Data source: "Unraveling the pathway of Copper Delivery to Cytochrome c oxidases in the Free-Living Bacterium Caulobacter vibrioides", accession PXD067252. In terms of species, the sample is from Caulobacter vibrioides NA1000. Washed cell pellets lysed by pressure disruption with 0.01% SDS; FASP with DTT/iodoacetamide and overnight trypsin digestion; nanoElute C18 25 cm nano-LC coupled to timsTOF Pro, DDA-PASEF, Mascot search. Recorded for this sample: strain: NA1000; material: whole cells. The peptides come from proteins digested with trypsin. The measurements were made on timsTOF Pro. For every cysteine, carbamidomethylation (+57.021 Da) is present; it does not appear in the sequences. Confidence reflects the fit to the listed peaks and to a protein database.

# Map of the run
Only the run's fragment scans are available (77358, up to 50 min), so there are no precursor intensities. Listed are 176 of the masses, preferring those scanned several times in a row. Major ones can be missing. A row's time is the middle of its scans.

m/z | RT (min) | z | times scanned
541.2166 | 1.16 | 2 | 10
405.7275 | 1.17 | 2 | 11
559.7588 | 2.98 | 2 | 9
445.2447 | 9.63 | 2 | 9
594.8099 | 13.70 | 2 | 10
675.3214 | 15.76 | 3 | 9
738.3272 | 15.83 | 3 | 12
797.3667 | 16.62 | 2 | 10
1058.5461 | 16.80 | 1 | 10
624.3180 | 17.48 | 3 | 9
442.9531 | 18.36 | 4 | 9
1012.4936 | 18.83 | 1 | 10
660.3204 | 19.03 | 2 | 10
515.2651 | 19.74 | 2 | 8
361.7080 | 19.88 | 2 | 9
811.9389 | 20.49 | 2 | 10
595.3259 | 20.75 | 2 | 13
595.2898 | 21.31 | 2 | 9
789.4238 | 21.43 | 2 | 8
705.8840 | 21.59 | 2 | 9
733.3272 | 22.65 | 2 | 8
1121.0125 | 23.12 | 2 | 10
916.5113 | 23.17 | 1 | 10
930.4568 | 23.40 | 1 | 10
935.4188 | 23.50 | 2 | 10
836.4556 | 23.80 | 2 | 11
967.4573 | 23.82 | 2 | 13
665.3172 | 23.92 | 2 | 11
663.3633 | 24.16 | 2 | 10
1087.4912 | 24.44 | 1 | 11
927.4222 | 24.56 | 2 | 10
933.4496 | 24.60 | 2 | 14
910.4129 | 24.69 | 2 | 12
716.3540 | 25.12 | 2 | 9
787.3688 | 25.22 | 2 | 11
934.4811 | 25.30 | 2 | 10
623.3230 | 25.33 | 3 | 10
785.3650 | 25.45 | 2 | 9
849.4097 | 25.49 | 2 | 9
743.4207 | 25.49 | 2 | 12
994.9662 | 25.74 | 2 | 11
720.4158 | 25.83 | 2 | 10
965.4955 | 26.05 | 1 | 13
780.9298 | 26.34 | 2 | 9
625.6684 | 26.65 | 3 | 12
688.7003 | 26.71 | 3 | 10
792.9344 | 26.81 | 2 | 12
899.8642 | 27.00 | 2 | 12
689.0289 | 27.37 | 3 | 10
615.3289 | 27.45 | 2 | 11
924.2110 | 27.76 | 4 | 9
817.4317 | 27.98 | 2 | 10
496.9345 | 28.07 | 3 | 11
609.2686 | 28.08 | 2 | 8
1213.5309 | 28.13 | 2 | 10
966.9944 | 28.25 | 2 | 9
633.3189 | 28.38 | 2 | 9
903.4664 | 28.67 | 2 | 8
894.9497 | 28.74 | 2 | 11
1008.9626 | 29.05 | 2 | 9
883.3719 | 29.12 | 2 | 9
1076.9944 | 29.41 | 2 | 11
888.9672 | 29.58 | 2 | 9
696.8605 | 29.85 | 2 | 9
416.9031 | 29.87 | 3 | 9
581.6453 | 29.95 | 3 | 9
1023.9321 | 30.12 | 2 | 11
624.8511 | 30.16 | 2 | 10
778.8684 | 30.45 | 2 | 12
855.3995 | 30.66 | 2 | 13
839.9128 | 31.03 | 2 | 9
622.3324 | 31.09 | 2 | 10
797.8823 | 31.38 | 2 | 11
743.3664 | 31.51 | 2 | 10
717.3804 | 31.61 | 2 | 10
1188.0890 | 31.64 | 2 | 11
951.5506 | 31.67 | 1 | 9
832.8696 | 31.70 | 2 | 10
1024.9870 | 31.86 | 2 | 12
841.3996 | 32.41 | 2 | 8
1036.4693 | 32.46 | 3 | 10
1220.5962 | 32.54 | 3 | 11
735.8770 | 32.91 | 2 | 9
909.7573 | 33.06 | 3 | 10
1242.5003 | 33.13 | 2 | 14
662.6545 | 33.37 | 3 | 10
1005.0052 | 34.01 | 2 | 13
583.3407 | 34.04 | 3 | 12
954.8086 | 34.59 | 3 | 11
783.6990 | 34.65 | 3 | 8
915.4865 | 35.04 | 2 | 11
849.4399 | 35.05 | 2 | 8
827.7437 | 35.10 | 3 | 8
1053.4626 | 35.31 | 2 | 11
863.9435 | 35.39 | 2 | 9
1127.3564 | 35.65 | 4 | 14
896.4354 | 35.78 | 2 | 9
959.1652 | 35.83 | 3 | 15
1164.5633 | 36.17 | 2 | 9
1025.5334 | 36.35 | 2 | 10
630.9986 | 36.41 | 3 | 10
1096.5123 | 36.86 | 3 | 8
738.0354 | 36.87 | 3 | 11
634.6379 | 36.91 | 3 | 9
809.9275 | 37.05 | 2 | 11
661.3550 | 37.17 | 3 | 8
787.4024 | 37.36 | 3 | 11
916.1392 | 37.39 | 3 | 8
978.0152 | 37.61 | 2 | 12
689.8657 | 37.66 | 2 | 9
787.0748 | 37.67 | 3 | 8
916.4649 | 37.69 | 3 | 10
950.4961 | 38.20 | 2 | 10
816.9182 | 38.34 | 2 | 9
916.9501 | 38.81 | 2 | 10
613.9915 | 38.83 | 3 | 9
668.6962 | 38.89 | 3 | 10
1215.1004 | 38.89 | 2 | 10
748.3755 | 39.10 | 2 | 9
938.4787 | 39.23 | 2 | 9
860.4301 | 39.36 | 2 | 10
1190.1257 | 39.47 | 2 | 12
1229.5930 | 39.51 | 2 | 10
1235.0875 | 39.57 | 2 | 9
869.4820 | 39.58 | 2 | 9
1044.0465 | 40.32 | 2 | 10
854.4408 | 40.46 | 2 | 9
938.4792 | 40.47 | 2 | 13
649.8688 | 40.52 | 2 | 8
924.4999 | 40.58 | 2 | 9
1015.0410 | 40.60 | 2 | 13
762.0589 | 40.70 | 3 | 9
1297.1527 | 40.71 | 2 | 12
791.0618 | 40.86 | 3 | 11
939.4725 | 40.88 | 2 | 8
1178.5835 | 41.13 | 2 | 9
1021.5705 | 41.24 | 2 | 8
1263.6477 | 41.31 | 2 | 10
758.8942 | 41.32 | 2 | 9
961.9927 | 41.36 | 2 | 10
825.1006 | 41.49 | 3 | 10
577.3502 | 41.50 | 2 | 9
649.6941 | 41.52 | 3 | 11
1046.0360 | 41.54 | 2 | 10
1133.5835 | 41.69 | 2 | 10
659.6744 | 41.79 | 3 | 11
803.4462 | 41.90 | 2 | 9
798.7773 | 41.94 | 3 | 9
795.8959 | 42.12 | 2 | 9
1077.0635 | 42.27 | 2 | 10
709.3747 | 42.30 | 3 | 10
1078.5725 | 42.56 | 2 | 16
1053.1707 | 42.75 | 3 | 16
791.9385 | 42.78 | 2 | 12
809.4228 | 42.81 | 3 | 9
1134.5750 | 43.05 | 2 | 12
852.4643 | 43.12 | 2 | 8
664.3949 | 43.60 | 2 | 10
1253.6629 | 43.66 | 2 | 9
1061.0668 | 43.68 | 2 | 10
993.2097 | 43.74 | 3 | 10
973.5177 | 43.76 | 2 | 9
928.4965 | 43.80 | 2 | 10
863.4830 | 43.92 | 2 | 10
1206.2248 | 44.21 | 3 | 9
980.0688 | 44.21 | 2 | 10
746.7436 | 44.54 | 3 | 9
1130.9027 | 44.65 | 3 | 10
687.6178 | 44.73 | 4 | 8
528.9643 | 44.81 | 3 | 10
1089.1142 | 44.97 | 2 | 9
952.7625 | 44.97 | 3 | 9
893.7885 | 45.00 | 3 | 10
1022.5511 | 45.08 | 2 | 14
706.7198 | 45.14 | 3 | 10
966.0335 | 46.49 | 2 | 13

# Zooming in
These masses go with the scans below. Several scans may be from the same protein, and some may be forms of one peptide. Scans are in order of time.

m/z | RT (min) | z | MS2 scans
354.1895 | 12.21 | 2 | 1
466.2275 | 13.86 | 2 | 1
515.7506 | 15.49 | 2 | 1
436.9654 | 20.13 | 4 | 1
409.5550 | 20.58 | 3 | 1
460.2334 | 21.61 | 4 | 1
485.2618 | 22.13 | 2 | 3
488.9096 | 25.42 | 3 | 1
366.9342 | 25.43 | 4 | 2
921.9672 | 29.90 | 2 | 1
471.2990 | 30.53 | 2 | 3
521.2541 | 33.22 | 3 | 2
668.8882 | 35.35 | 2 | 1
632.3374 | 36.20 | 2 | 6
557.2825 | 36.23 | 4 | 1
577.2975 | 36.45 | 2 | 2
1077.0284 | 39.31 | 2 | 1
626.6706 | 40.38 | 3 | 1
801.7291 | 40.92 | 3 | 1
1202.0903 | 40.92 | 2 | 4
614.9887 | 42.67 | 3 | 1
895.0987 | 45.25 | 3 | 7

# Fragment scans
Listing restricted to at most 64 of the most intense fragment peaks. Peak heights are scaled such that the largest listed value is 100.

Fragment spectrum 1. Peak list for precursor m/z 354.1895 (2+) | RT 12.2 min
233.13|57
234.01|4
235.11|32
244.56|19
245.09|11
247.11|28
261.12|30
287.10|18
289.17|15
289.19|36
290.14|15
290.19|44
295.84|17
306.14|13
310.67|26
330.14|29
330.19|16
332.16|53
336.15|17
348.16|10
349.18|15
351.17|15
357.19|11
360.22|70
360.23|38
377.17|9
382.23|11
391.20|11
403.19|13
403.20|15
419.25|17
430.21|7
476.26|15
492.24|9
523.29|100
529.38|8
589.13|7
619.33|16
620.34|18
Peptide matches:
1. SPYAAAK: 95%
Protein: GDP-mannose 4,6-dehydratase (gmd, A0A0H3C5Y5)
Identified fragments:
| m/z | ion |
|---|---|
| 289.19 | y3 |
| 360.23 | y4 |
| 523.29 | y5 |
| 620.34 | y6 |
| 310.67 | y6++ |
| 348.16 | b3 |
| 330.14 | b3-H2O |

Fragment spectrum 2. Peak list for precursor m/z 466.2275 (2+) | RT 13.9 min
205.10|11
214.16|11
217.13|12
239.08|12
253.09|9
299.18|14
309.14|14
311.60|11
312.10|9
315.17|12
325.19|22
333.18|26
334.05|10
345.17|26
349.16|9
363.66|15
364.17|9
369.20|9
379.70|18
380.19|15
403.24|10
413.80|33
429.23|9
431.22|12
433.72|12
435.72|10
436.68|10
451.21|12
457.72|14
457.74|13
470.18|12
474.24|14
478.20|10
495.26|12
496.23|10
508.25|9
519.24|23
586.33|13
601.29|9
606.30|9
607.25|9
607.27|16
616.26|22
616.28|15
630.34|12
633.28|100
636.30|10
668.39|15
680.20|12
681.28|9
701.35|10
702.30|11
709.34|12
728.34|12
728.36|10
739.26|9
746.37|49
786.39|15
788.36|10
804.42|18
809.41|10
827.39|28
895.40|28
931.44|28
Peptide matches:
1. NALNADEGK: 98%
Protein: Carboxy-terminal processing protease (CCNA_03548, A0A0H3CF90)
Identified fragments:
| m/z | ion |
|---|---|
| 333.18 | y3 |
| 519.24 | y5 |
| 633.28 | y6 |
| 746.37 | y7 |
| 299.18 | b3 |
| 315.17 | y3-H2O |
| 616.26 | y6-NH3 |
| 728.36 | y7-H2O |
| 457.72 | precursor-NH3++ |

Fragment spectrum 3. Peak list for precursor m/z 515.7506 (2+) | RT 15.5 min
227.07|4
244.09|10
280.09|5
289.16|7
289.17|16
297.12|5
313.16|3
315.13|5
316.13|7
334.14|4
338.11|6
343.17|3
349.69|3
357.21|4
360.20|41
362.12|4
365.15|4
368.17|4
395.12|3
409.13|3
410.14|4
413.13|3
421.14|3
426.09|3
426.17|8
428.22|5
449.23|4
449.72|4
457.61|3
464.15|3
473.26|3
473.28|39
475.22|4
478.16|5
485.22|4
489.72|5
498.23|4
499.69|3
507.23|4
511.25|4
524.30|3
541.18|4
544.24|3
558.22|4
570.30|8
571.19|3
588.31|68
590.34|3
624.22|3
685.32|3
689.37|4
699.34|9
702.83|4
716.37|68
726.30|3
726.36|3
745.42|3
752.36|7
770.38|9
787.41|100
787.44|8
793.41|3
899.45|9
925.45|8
Peptide matches:
1. DQAQDIANR: 99%
Protein: Carboxy-terminal processing protease (CCNA_03548, A0A0H3CF90)
Identified fragments:
| m/z | ion |
|---|---|
| 360.20 | y3 |
| 473.28 | y4 |
| 588.31 | y5 |
| 716.37 | y6 |
| 787.41 | y7 |
| 244.09 | b2 |
| 315.13 | b3 |
| 558.22 | b5 |
| 343.17 | y3-NH3 |
| 570.30 | y5-H2O |
| 699.34 | y6-NH3 |
| 770.38 | y7-NH3 |
| 449.23 | y8-H2O++ |
| 449.72 | y8-NH3++ |
| 227.07 | b2-NH3 |
| 297.12 | b3-H2O |
| 426.17 | b4-NH3 |
| 507.23 | precursor-NH3++ |
| 428.22 | AQDI internal |

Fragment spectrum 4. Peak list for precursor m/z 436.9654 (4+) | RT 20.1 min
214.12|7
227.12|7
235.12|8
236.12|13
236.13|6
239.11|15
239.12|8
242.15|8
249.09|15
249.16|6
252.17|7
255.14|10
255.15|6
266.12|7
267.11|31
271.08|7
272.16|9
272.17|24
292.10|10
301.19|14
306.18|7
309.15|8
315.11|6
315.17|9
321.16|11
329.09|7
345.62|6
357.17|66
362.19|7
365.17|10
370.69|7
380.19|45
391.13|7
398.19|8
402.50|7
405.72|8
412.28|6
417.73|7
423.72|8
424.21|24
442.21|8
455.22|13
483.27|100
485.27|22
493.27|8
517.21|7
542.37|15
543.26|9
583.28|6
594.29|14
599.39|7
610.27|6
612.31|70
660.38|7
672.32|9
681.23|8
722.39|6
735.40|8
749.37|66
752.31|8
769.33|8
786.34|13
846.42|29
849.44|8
Peptide matches:
1. IEHIYQDPHEPNPR: 99%
Protein: GDP-mannose 4,6-dehydratase (gmd, A0A0H3C5Y5)
Identified fragments:
| m/z | ion |
|---|---|
| 272.17 | y2 |
| 483.27 | y4 |
| 612.31 | y5 |
| 749.37 | y6 |
| 846.42 | y7 |
| 423.72 | y7++ |
| 380.19 | b3 |
| 493.27 | b4 |
| 255.14 | y2-NH3 |
| 594.29 | y5-H2O |
| 362.19 | b3-H2O |
| 235.12 | PH internal |
| 239.11 | EH-CO internal |
| 267.11 | EH internal |
| 309.15 | PNP internal |

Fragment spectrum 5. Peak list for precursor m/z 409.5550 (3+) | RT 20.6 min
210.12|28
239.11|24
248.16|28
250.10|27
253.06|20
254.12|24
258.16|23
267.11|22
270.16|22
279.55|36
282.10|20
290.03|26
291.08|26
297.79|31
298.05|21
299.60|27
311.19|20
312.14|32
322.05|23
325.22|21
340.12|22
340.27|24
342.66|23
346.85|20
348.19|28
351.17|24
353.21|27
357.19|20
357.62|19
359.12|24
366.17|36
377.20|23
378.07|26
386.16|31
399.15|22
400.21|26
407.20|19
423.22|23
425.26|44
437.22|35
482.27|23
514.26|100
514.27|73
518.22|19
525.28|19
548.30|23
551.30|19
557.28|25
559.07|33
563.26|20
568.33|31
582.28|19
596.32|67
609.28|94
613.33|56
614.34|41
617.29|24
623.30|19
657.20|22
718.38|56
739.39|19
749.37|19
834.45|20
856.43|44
Peptide matches:
1. EKLGWVHETK: 99%
Protein: GDP-mannose 4,6-dehydratase (gmd, A0A0H3C5Y5)
Identified fragments:
| m/z | ion |
|---|---|
| 248.16 | y2 |
| 377.20 | y3 |
| 514.26 | y4 |
| 613.33 | y5 |
| 400.21 | y6++ |
| 856.43 | y7 |
| 353.21 | b3-H2O |
| 596.32 | b5-H2O |
| 357.19 | LGW internal |
| 423.22 | WVH internal |

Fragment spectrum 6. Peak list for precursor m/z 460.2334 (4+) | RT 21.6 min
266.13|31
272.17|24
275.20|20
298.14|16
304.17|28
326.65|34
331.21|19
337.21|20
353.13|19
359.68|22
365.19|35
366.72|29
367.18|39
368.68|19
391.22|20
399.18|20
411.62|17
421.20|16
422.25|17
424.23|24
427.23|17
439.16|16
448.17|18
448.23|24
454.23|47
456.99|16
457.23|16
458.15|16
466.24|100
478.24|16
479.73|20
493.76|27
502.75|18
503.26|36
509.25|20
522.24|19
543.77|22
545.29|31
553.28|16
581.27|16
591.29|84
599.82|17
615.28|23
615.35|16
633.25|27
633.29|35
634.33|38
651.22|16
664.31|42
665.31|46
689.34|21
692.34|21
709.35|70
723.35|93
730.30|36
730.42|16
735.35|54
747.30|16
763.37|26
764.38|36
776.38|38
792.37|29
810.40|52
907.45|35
Peptide matches:
1. VGAHTPAEAPPTGFDDKK: 90%
Protein: Carboxy-terminal processing protease (CCNA_03548, A0A0H3CF90)
Identified fragments:
| m/z | ion |
|---|---|
| 709.35 | y6 |
| 810.40 | y7 |
| 907.45 | y8 |
| 454.23 | y8++ |
| 502.75 | y9++ |
| 365.19 | b4 |
| 466.24 | b5 |
| 634.33 | b7 |
| 763.37 | b8 |
| 448.23 | b5-H2O |
| 457.23 | b10-H2O++ |
| 266.13 | GAH internal |
| 298.14 | PAE internal |
| 633.25 | PTGFDD internal |

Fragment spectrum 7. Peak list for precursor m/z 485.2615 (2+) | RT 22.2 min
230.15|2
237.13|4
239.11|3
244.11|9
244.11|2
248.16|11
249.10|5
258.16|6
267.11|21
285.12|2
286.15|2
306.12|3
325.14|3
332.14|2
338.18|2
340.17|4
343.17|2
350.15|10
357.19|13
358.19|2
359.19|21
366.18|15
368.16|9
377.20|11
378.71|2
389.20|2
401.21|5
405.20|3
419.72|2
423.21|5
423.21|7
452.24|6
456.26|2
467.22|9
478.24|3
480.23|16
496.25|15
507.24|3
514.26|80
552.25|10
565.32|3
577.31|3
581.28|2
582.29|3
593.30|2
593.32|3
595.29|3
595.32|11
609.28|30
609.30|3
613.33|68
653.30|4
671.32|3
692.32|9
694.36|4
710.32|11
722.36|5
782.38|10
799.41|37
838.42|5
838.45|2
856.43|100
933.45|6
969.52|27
Against scan 5, this peptide measures about 257.13 Da lighter. Shared peaks include that scan's y2, y3, y4, y5 and y7.
Peptide matches:
1. LGWVHETK: 99%
Protein: GDP-mannose 4,6-dehydratase (gmd, A0A0H3C5Y5)
Identified fragments:
| m/z | ion |
|---|---|
| 248.16 | y2 |
| 377.20 | y3 |
| 514.26 | y4 |
| 613.33 | y5 |
| 799.41 | y6 |
| 856.43 | y7 |
| 357.19 | b3 |
| 456.26 | b4 |
| 593.32 | b5 |
| 722.36 | b6 |
| 230.15 | y2-H2O |
| 359.19 | y3-H2O |
| 496.25 | y4-H2O |
| 595.32 | y5-H2O |
| 782.38 | y6-NH3 |
| 838.42 | y7-H2O |
| 419.72 | y7-H2O++ |
| 565.32 | a5 |
| 694.36 | a6 |
| 969.52 | precursor |
| 239.11 | HE-CO internal |
| 244.11 | GW internal |
| 249.10 | HE-H2O internal |
| 258.16 | WV-CO internal |
| 267.11 | HE internal |
| 286.15 | WV internal |
| 350.15 | HET-H2O internal |
| 366.18 | VHE internal |
| 368.16 | HET internal |
| 423.21 | WVH internal |
| 467.22 | VHET internal |
| 480.23 | GWVH internal |
| 552.25 | WVHE internal |

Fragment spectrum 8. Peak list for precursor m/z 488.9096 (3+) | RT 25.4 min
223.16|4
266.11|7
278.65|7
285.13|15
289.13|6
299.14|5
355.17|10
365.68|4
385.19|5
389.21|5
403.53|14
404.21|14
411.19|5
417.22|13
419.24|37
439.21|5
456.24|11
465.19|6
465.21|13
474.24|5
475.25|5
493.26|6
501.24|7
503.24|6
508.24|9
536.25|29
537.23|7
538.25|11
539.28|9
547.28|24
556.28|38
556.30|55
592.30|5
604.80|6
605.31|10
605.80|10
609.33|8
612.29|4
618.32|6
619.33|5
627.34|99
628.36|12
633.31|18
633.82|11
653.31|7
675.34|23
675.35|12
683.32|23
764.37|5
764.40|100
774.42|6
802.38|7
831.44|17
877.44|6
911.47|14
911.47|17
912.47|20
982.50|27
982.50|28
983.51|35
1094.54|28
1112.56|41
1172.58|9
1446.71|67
Peptide matches:
1. QAGPEAFHAHLMR: 99%
Protein: 2-polyprenyl-6-methoxyphenol hydroxylase (CCNA_00106, A0A0H3C4H9)
Identified fragments:
| m/z | ion |
|---|---|
| 419.24 | y3 |
| 556.30 | y4 |
| 278.65 | y4++ |
| 627.34 | y5 |
| 764.40 | y6 |
| 911.47 | y7 |
| 456.24 | y7++ |
| 982.50 | y8 |
| 556.28 | y9++ |
| 604.80 | y10++ |
| 403.53 | y10+++ |
| 633.31 | y11++ |
| 289.13 | y2-NH3 |
| 539.28 | y4-NH3 |
| 1094.54 | y9-NH3 |
| 547.28 | y9-H2O++ |
| 465.21 | b5-H2O |
| 536.25 | b6-H2O |
| 537.23 | b6-NH3 |
| 683.32 | b7-H2O |
| 411.19 | b8-NH3++ |
| 285.13 | FH internal |

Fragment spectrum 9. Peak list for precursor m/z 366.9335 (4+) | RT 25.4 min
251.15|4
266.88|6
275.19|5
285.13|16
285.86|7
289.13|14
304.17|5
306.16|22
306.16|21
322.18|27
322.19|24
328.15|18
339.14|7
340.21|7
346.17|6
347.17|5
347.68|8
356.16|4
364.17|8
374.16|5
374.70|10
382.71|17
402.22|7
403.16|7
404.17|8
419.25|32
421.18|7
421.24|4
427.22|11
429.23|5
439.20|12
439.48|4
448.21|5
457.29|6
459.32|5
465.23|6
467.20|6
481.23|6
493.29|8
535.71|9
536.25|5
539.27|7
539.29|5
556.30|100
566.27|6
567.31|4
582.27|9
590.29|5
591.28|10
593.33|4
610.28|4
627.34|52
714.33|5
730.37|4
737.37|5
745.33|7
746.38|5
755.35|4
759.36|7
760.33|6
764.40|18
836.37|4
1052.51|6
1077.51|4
The same neutral mass as scan 8, in a different charge state and at about the same time. Recurring here: that scan's y3, y4, y5 and y6.
Peptide matches:
1. QAGPEAFHAHLMR: 90%
Protein: 2-polyprenyl-6-methoxyphenol hydroxylase (CCNA_00106, A0A0H3C4H9)
Identified fragments:
| m/z | ion |
|---|---|
| 306.16 | y2 |
| 419.25 | y3 |
| 556.30 | y4 |
| 627.34 | y5 |
| 764.40 | y6 |
| 382.71 | y6++ |
| 289.13 | y2-NH3 |
| 402.22 | y3-NH3 |
| 539.27 | y4-NH3 |
| 536.25 | b6-H2O |
| 322.19 | AHL internal |
| 582.27 | PEAFH internal |

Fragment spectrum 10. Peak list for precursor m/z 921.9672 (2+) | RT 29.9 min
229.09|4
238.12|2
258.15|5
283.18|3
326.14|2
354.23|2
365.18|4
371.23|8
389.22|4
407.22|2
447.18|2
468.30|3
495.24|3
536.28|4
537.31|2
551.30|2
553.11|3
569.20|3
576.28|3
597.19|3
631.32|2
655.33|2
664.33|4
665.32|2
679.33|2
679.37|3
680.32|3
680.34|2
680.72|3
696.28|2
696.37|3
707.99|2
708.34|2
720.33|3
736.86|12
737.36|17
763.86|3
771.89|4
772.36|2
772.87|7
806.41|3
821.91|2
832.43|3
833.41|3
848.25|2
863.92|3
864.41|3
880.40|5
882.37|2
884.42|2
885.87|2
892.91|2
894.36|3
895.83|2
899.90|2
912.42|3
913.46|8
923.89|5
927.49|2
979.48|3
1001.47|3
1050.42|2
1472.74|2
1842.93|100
Peptide matches:
1. ISVAPNNPAVDTQEPYK: 99%
Protein: 3-hydroxy-3-methylglutaryl CoA synthase (CCNA_01498, A0A0H3C882)
Identified fragments:
| m/z | ion |
|---|---|
| 407.22 | y3 |
| 536.28 | y4 |
| 664.33 | y5 |
| 880.40 | y7 |
| 979.48 | y8 |
| 631.32 | y11++ |
| 736.86 | y13++ |
| 772.36 | y14++ |
| 821.91 | y15++ |
| 371.23 | b4 |
| 696.37 | b7 |
| 389.22 | y3-H2O |
| 763.86 | y14-NH3++ |
| 679.33 | b7-NH3 |
| 913.46 | precursor-NH3++ |
| 1842.93 | precursor |
| 737.36 | y13++ iso1 |

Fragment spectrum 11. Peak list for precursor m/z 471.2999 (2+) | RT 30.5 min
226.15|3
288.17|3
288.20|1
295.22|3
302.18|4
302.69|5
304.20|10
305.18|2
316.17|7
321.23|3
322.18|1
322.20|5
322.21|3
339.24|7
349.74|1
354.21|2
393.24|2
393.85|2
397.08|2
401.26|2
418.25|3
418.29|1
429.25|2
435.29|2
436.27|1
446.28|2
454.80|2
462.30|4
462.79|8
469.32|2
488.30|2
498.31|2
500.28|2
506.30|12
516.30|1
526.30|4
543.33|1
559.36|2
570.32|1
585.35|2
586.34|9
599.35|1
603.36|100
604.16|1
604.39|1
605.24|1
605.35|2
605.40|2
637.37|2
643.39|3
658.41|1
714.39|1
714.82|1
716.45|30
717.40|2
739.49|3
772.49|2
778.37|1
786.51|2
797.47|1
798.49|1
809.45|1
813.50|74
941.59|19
Peptide matches:
1. KPLPAFLR: 99%
Protein: 2-polyprenyl-6-methoxyphenol hydroxylase (CCNA_00106, A0A0H3C4H9)
Identified fragments:
| m/z | ion |
|---|---|
| 288.20 | y2 |
| 506.30 | y4 |
| 603.36 | y5 |
| 302.18 | y5++ |
| 716.45 | y6 |
| 813.50 | y7 |
| 226.15 | b2 |
| 339.24 | b3 |
| 418.25 | y3-NH3 |
| 488.30 | y4-H2O |
| 586.34 | y5-NH3 |
| 321.23 | b3-H2O |
| 322.21 | b3-NH3 |
| 418.29 | b4-H2O |
| 637.37 | b6-NH3 |
| 462.79 | precursor-NH3++ |
| 941.59 | precursor |
| 316.17 | PAF internal |
| 429.25 | LPAF internal |
| 526.30 | PLPAF internal |

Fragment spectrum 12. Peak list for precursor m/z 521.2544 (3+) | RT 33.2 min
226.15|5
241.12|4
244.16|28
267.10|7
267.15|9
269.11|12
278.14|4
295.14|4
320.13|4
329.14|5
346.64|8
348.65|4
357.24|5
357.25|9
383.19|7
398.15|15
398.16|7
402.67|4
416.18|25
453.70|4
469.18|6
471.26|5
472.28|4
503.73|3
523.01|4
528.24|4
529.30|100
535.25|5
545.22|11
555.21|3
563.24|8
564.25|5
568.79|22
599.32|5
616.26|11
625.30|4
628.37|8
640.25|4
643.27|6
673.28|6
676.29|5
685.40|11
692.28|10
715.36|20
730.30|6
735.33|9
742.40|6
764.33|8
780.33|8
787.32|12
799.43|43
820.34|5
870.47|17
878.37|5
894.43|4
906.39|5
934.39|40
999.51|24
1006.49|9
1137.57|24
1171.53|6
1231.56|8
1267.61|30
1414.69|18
Peptide matches:
1. FFMHEAGGGVGDLPK: 99%
Protein: 2-polyprenyl-6-methoxyphenol hydroxylase (CCNA_00106, A0A0H3C4H9)
Identified fragments:
| m/z | ion |
|---|---|
| 244.16 | y2 |
| 357.25 | y3 |
| 472.28 | y4 |
| 529.30 | y5 |
| 628.37 | y6 |
| 685.40 | y7 |
| 742.40 | y8 |
| 799.43 | y9 |
| 870.47 | y10 |
| 999.51 | y11 |
| 568.79 | y12++ |
| 1267.61 | y13 |
| 1414.69 | y14 |
| 295.14 | b2 |
| 563.24 | b4 |
| 692.28 | b5 |
| 346.64 | b5++ |
| 820.34 | b7 |
| 934.39 | b9 |
| 226.15 | y2-H2O |
| 625.30 | y13-H2O++ |
| 267.15 | a2 |
| 535.25 | a4 |
| 906.39 | a9 |
| 269.11 | MH internal |
| 383.19 | GDLP internal |
| 398.15 | MHE internal |
| 416.18 | FMH internal |
| 545.22 | FMHE internal |

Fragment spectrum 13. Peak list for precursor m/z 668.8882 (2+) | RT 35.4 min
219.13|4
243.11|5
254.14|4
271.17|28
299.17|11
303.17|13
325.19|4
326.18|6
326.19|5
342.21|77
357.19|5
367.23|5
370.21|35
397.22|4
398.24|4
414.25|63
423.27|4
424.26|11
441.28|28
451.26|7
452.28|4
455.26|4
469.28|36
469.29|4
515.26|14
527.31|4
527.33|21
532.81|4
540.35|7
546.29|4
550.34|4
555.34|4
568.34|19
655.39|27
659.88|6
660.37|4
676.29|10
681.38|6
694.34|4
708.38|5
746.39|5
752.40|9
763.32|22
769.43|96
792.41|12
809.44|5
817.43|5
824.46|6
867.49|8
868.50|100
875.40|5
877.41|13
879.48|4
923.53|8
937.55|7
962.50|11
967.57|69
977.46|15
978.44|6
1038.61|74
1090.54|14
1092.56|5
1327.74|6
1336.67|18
Peptide matches:
1. GAGLAVVNQIAPAR: 99%
Protein: 2-polyprenyl-6-methoxyphenol hydroxylase (CCNA_00106, A0A0H3C4H9)
Identified fragments:
| m/z | ion |
|---|---|
| 414.25 | y4 |
| 527.33 | y5 |
| 655.39 | y6 |
| 769.43 | y7 |
| 868.50 | y8 |
| 967.57 | y9 |
| 1038.61 | y10 |
| 299.17 | b4 |
| 370.21 | b5 |
| 469.28 | b6 |
| 568.34 | b7 |
| 923.53 | b10 |
| 326.18 | y3-NH3 |
| 397.22 | y4-NH3 |
| 752.40 | y7-NH3 |
| 451.26 | b6-H2O |
| 441.28 | a6 |
| 540.35 | a7 |
| 659.88 | precursor-H2O++ |
| 660.37 | precursor-NH3++ |
| 455.26 | VNQI internal |

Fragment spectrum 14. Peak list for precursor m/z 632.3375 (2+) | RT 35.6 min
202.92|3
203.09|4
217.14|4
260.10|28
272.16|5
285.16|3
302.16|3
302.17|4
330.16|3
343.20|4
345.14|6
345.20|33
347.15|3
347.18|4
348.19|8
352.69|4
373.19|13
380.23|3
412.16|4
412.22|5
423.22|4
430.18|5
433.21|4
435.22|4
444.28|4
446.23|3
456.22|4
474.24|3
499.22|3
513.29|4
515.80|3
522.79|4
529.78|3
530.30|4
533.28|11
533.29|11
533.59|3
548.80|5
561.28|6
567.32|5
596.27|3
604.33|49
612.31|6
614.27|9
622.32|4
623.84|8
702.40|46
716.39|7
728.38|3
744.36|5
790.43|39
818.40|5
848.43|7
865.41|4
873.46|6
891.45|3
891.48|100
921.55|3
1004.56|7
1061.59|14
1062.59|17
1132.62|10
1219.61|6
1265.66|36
Peptide matches:
1. MAGITSVASDALK: 99%
Protein: MerR-family transcriptional regulator (CCNA_02822, A0A0H3CAT0)
Identified fragments:
| m/z | ion |
|---|---|
| 533.29 | y5 |
| 604.33 | y6 |
| 790.43 | y8 |
| 891.48 | y9 |
| 1004.56 | y10 |
| 1061.59 | y11 |
| 1132.62 | y12 |
| 203.09 | b2 |
| 260.10 | b3 |
| 373.19 | b4 |
| 474.24 | b5 |
| 561.28 | b6 |
| 818.40 | b9 |
| 343.20 | y7-H2O++ |
| 873.46 | y9-H2O |
| 522.79 | y11-NH3++ |
| 456.22 | b5-H2O |
| 345.20 | a4 |
| 272.16 | GIT internal |
| 302.17 | ITS internal |
| 345.14 | ASDA internal |
| 1062.59 | y11 iso1 |

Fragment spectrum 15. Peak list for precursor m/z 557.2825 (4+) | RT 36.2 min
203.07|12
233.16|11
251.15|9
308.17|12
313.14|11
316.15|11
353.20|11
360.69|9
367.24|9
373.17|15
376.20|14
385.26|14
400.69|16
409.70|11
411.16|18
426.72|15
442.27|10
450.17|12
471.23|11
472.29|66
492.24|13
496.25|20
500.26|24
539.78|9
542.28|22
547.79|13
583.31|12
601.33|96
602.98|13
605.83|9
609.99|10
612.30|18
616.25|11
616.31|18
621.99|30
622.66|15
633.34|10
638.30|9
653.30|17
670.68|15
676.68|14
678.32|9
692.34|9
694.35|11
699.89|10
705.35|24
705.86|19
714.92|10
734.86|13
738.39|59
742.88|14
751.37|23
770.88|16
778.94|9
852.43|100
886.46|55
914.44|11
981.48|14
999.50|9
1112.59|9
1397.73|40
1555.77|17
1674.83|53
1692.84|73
Peptide matches:
1. EAYGIHASN(deam)GILFNHESPLR: 85%
2. EAYGIHASNGILFNHESPLR picked at isotope +1: 10%
A deamidated peptide is hard to tell from a heavier isotope of the unmodified one.
Protein: GDP-mannose 4,6-dehydratase (gmd, A0A0H3C5Y5)
Identified fragments (top candidate):
| m/z | ion |
|---|---|
| 385.26 | y3 |
| 472.29 | y4 |
| 601.33 | y5 |
| 738.39 | y6 |
| 852.43 | y7 |
| 426.72 | y7++ |
| 999.50 | y8 |
| 500.26 | y8++ |
| 1112.59 | y9 |
| 1397.73 | y12 |
| 742.88 | y13++ |
| 1692.84 | y15 |
| 367.24 | y3-H2O |
| 547.79 | y9-H2O++ |
| 633.34 | y11-NH3++ |
| 1674.83 | y15-H2O |
| 653.30 | b6-H2O |
| 203.07 | SN(deam) internal |
| 308.17 | GIH internal |
| 411.16 | HASN(deam) internal |

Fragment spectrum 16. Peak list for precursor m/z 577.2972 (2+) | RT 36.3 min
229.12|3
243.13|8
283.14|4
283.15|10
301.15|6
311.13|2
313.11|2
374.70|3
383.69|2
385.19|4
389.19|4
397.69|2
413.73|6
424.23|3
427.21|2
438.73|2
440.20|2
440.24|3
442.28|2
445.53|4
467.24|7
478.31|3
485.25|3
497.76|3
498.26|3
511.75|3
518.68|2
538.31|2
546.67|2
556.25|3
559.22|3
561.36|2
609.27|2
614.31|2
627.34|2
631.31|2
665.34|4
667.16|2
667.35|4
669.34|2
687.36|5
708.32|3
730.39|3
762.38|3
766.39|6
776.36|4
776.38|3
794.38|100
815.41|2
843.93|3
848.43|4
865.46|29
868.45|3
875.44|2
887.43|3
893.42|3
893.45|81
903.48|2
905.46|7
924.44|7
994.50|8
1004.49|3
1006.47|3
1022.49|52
Peptide matches:
1. YFRPTEVEL: 98%
Protein: GDP-mannose 4,6-dehydratase (gmd, A0A0H3C5Y5)
Identified fragments:
| m/z | ion |
|---|---|
| 687.36 | y6 |
| 467.24 | b3 |
| 665.34 | b5 |
| 794.38 | b6 |
| 397.69 | b6++ |
| 893.45 | b7 |
| 1022.49 | b8 |
| 511.75 | b8++ |
| 243.13 | y2-H2O |
| 669.34 | y6-H2O |
| 875.44 | b7-H2O |
| 283.15 | a2 |
| 766.39 | a6 |
| 865.46 | a7 |
| 994.50 | a8 |
| 229.12 | EV internal |

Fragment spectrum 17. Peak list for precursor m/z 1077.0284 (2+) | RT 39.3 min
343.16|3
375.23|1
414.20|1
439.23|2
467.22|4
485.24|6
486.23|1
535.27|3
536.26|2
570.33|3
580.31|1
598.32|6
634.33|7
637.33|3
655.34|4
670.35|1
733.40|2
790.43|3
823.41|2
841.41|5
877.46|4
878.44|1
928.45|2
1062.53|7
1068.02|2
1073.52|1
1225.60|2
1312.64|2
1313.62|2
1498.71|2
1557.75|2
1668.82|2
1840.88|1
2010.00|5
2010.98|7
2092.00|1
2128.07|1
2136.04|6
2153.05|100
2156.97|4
Peptide matches:
1. AAGIGDIGWSYGQSGVVCTVR: 99%
Protein: 2-polyprenyl-6-methoxyphenol hydroxylase (CCNA_00106, A0A0H3C4H9)
Identified fragments:
| m/z | ion |
|---|---|
| 375.23 | y3 |
| 535.27 | y4 |
| 634.33 | y5 |
| 733.40 | y6 |
| 790.43 | y7 |
| 877.46 | y8 |
| 1062.53 | y10 |
| 1225.60 | y11 |
| 1312.64 | y12 |
| 1498.71 | y13 |
| 1668.82 | y15 |
| 1840.88 | y17 |
| 2010.98 | y19 |
| 485.24 | b6 |
| 598.32 | b7 |
| 655.34 | b8 |
| 841.41 | b9 |
| 928.45 | b10 |
| 467.22 | b6-H2O |
| 580.31 | b7-H2O |
| 637.33 | b8-H2O |
| 823.41 | b9-H2O |
| 1073.52 | b11-H2O |
| 570.33 | a7 |
| 1068.02 | precursor-H2O++ |
| 2153.05 | precursor |
| 343.16 | GIGD internal |

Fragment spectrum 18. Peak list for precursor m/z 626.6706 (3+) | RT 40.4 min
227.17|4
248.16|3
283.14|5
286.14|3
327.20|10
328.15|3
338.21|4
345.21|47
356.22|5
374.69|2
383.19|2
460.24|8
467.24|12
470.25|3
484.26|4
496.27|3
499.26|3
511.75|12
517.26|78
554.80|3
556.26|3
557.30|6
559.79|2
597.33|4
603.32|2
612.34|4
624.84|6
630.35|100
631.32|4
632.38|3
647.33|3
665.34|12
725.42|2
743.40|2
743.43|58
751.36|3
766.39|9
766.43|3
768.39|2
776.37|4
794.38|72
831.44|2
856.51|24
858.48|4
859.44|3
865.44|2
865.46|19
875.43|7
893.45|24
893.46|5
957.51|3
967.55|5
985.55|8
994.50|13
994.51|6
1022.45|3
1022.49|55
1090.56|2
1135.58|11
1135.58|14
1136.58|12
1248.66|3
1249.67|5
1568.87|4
Compared with scan 16, the neutral mass is about 724.41 Da heavier. The peaks in common include that scan's b3, b5, b6, b7, b8 and b8++.
Peptide matches:
1. YFRPTEVELLIGDPTK: 99%
Protein: GDP-mannose 4,6-dehydratase (gmd, A0A0H3C5Y5)
Identified fragments:
| m/z | ion |
|---|---|
| 248.16 | y2 |
| 345.21 | y3 |
| 460.24 | y4 |
| 517.26 | y5 |
| 630.35 | y6 |
| 743.43 | y7 |
| 856.51 | y8 |
| 985.55 | y9 |
| 467.24 | b3 |
| 665.34 | b5 |
| 794.38 | b6 |
| 893.45 | b7 |
| 1022.49 | b8 |
| 511.75 | b8++ |
| 1135.58 | b9 |
| 1248.66 | b10 |
| 624.84 | b10++ |
| 327.20 | y3-H2O |
| 612.34 | y6-H2O |
| 725.42 | y7-H2O |
| 967.55 | y9-H2O |
| 647.33 | b5-H2O |
| 776.37 | b6-H2O |
| 875.43 | b7-H2O |
| 283.14 | a2 |
| 766.39 | a6 |
| 994.50 | a8 |
| 227.17 | LL internal |
| 328.15 | PTE internal |
| 338.21 | ELL-H2O internal |
| 356.22 | ELL internal |
| 383.19 | IGDP internal |
| 556.26 | PTEVE internal |
| 1136.58 | b9 iso1 |

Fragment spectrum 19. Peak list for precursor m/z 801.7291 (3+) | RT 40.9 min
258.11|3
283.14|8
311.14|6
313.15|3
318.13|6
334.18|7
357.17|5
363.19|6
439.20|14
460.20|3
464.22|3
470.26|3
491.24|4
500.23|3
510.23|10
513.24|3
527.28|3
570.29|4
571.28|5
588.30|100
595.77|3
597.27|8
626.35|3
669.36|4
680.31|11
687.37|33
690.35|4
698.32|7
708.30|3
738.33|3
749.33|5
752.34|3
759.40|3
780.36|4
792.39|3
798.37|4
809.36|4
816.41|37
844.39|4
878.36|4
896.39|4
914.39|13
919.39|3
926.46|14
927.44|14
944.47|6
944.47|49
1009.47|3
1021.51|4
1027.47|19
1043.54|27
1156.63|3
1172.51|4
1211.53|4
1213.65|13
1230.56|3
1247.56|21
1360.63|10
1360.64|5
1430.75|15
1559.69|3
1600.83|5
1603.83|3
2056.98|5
Peptide matches:
1. FYQASTSELYGLVQEVPQSEK: 99%
Protein: GDP-mannose 4,6-dehydratase (gmd, A0A0H3C5Y5)
Identified fragments:
| m/z | ion |
|---|---|
| 363.19 | y3 |
| 491.24 | y4 |
| 588.30 | y5 |
| 687.37 | y6 |
| 816.41 | y7 |
| 944.47 | y8 |
| 1043.54 | y9 |
| 1156.63 | y10 |
| 1213.65 | y11 |
| 311.14 | b2 |
| 439.20 | b3 |
| 510.23 | b4 |
| 597.27 | b5 |
| 698.32 | b6 |
| 914.39 | b8 |
| 1027.47 | b9 |
| 1247.56 | b11 |
| 1360.64 | b12 |
| 570.29 | y5-H2O |
| 571.28 | y5-NH3 |
| 669.36 | y6-H2O |
| 926.46 | y8-H2O |
| 927.44 | y8-NH3 |
| 464.22 | y8-NH3++ |
| 1600.83 | y14-H2O |
| 680.31 | b6-H2O |
| 896.39 | b8-H2O |
| 1009.47 | b9-H2O |
| 283.14 | a2 |
| 258.11 | QE internal |
| 313.15 | PQS internal |
| 318.13 | TSE internal |
| 334.18 | LYG internal |
| 357.17 | VQE internal |
| 470.26 | LVQE internal |

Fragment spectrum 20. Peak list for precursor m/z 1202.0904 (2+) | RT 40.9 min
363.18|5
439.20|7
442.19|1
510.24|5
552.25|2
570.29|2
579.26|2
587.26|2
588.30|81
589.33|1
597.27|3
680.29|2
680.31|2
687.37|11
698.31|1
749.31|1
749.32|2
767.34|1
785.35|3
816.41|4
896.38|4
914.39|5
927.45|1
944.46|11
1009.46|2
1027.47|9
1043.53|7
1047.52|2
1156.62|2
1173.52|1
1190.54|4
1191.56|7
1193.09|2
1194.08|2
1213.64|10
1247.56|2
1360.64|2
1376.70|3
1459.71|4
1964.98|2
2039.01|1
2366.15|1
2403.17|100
Same neutral mass as scan 19, at another charge and at about the same time. Recurring here: scan 19's y3, y5, y6, y7, y8, y9, y10 and y11.
Peptide matches:
1. FYQASTSELYGLVQEVPQSEK: 99%
Protein: GDP-mannose 4,6-dehydratase (gmd, A0A0H3C5Y5)
Identified fragments:
| m/z | ion |
|---|---|
| 363.18 | y3 |
| 588.30 | y5 |
| 687.37 | y6 |
| 816.41 | y7 |
| 944.46 | y8 |
| 1043.53 | y9 |
| 1156.62 | y10 |
| 1213.64 | y11 |
| 1376.70 | y12 |
| 1964.98 | y18 |
| 439.20 | b3 |
| 510.24 | b4 |
| 597.27 | b5 |
| 698.31 | b6 |
| 785.35 | b7 |
| 914.39 | b8 |
| 1027.47 | b9 |
| 1190.54 | b10 |
| 1247.56 | b11 |
| 1360.64 | b12 |
| 1459.71 | b13 |
| 570.29 | y5-H2O |
| 927.45 | y8-NH3 |
| 579.26 | b5-H2O |
| 680.31 | b6-H2O |
| 767.34 | b7-H2O |
| 896.38 | b8-H2O |
| 1009.46 | b9-H2O |
| 1173.52 | b10-NH3 |
| 1193.09 | precursor-H2O++ |
| 2403.17 | precursor |
| 442.19 | PQSE internal |

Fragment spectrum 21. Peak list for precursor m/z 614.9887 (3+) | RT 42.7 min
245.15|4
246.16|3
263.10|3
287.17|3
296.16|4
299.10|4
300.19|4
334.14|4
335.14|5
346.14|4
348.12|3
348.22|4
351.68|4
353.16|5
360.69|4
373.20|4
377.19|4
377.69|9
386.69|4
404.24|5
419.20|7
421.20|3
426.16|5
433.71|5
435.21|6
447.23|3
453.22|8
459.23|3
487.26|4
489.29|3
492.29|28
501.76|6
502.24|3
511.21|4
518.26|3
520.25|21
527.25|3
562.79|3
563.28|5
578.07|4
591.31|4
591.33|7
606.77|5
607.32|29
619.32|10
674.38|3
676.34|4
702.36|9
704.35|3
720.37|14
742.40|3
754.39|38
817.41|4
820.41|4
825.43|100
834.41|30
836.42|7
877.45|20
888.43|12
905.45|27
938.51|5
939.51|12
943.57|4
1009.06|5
Peptide matches:
1. RFDTVTNALAFDAFVR: 99%
Protein: 2-polyprenyl-6-methoxyphenol hydroxylase (CCNA_00106, A0A0H3C4H9)
Identified fragments:
| m/z | ion |
|---|---|
| 492.29 | y4 |
| 607.32 | y5 |
| 754.39 | y6 |
| 377.69 | y6++ |
| 825.43 | y7 |
| 938.51 | y8 |
| 419.20 | b3 |
| 520.25 | b4 |
| 619.32 | b5 |
| 720.37 | b6 |
| 360.69 | b6++ |
| 834.41 | b7 |
| 905.45 | b8 |
| 453.22 | b8++ |
| 676.34 | b12++ |
| 404.24 | y3-NH3 |
| 502.24 | b4-H2O |
| 702.36 | b6-H2O |
| 351.68 | b6-H2O++ |
| 888.43 | b8-NH3 |
| 591.33 | a5 |
| 877.45 | a8 |
| 263.10 | FD internal |
| 334.14 | AFD internal |

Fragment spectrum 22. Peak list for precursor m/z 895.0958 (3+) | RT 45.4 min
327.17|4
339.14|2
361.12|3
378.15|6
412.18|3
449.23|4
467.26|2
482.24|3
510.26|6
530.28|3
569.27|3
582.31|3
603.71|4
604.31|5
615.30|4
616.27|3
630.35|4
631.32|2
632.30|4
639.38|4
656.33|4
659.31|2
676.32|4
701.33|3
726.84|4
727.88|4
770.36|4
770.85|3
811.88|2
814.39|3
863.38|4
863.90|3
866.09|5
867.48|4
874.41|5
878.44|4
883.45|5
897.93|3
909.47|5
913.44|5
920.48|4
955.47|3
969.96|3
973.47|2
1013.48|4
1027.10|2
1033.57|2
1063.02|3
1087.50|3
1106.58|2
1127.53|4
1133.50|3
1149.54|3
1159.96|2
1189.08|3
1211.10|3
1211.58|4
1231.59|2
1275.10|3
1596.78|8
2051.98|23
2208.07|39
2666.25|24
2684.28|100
Peptide matches: no peptide assigned
Part of the spectrum fits: FNNVGVNLVWSHLDDVVDDNPASR, charge 3, m/z 894.77; its peaks: b6 631.32, y6 659.31, y10 1087.50, y18 2051.98, y20 2208.07

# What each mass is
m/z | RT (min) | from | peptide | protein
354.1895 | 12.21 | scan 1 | SPYAAAK | gmd
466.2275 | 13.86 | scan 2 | NALNADEGK | Carboxy-terminal processing protease (A0A0H3CF90)
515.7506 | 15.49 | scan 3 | DQAQDIANR | Carboxy-terminal processing protease (A0A0H3CF90)
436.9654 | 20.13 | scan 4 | IEHIYQDPHEPNPR | gmd
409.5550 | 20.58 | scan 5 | EKLGWVHETK | gmd
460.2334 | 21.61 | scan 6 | VGAHTPAEAPPTGFDDKK | Carboxy-terminal processing protease (A0A0H3CF90)
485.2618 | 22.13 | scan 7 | LGWVHETK | gmd
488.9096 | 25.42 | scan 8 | QAGPEAFHAHLMR | 2-polyprenyl-6-methoxyphenol hydroxylase (A0A0H3C4H9)
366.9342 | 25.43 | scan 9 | QAGPEAFHAHLMR | 2-polyprenyl-6-methoxyphenol hydroxylase (A0A0H3C4H9)
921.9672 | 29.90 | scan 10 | ISVAPNNPAVDTQEPYK | 3-hydroxy-3-methylglutaryl CoA synthase (A0A0H3C882)
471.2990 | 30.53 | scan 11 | KPLPAFLR | 2-polyprenyl-6-methoxyphenol hydroxylase (A0A0H3C4H9)
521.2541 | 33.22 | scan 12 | FFMHEAGGGVGDLPK | 2-polyprenyl-6-methoxyphenol hydroxylase (A0A0H3C4H9)
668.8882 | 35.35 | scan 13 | GAGLAVVNQIAPAR | 2-polyprenyl-6-methoxyphenol hydroxylase (A0A0H3C4H9)
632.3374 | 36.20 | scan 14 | MAGITSVASDALK | MerR-family transcriptional regulator (A0A0H3CAT0)
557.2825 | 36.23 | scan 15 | EAYGIHASN(deam)GILFNHESPLR | gmd
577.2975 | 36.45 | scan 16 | YFRPTEVEL | gmd
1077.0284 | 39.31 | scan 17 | AAGIGDIGWSYGQSGVVCTVR | 2-polyprenyl-6-methoxyphenol hydroxylase (A0A0H3C4H9)
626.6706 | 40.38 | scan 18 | YFRPTEVELLIGDPTK | gmd
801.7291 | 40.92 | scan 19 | FYQASTSELYGLVQEVPQSEK | gmd
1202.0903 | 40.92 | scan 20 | FYQASTSELYGLVQEVPQSEK | gmd
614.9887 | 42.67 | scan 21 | RFDTVTNALAFDAFVR | 2-polyprenyl-6-methoxyphenol hydroxylase (A0A0H3C4H9)
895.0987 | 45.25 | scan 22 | unlabelled | -

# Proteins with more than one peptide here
- Scans 1, 4, 5, 7, 15, 16, 18, 19 and 20: 8 peptides of GDP-mannose 4,6-dehydratase (gmd, A0A0H3C5Y5). These scans cover residues 49-62, 133-153, 160-166, 178-197, 306-321 and 324-333 of its 358 residues.
- Scans 2, 3 and 6: 3 peptides of Carboxy-terminal processing protease (CCNA_03548, A0A0H3CF90). These scans cover residues 367-375, 385-393 and 396-413 of its 464 residues.
- Scans 8, 9, 11, 12, 13, 17 and 21: 6 peptides of 2-polyprenyl-6-methoxyphenol hydroxylase (CCNA_00106, A0A0H3C4H9). These scans cover residues 100-107, 190-210, 255-267, 356-371, 385-398 and 400-414 of its 421 residues.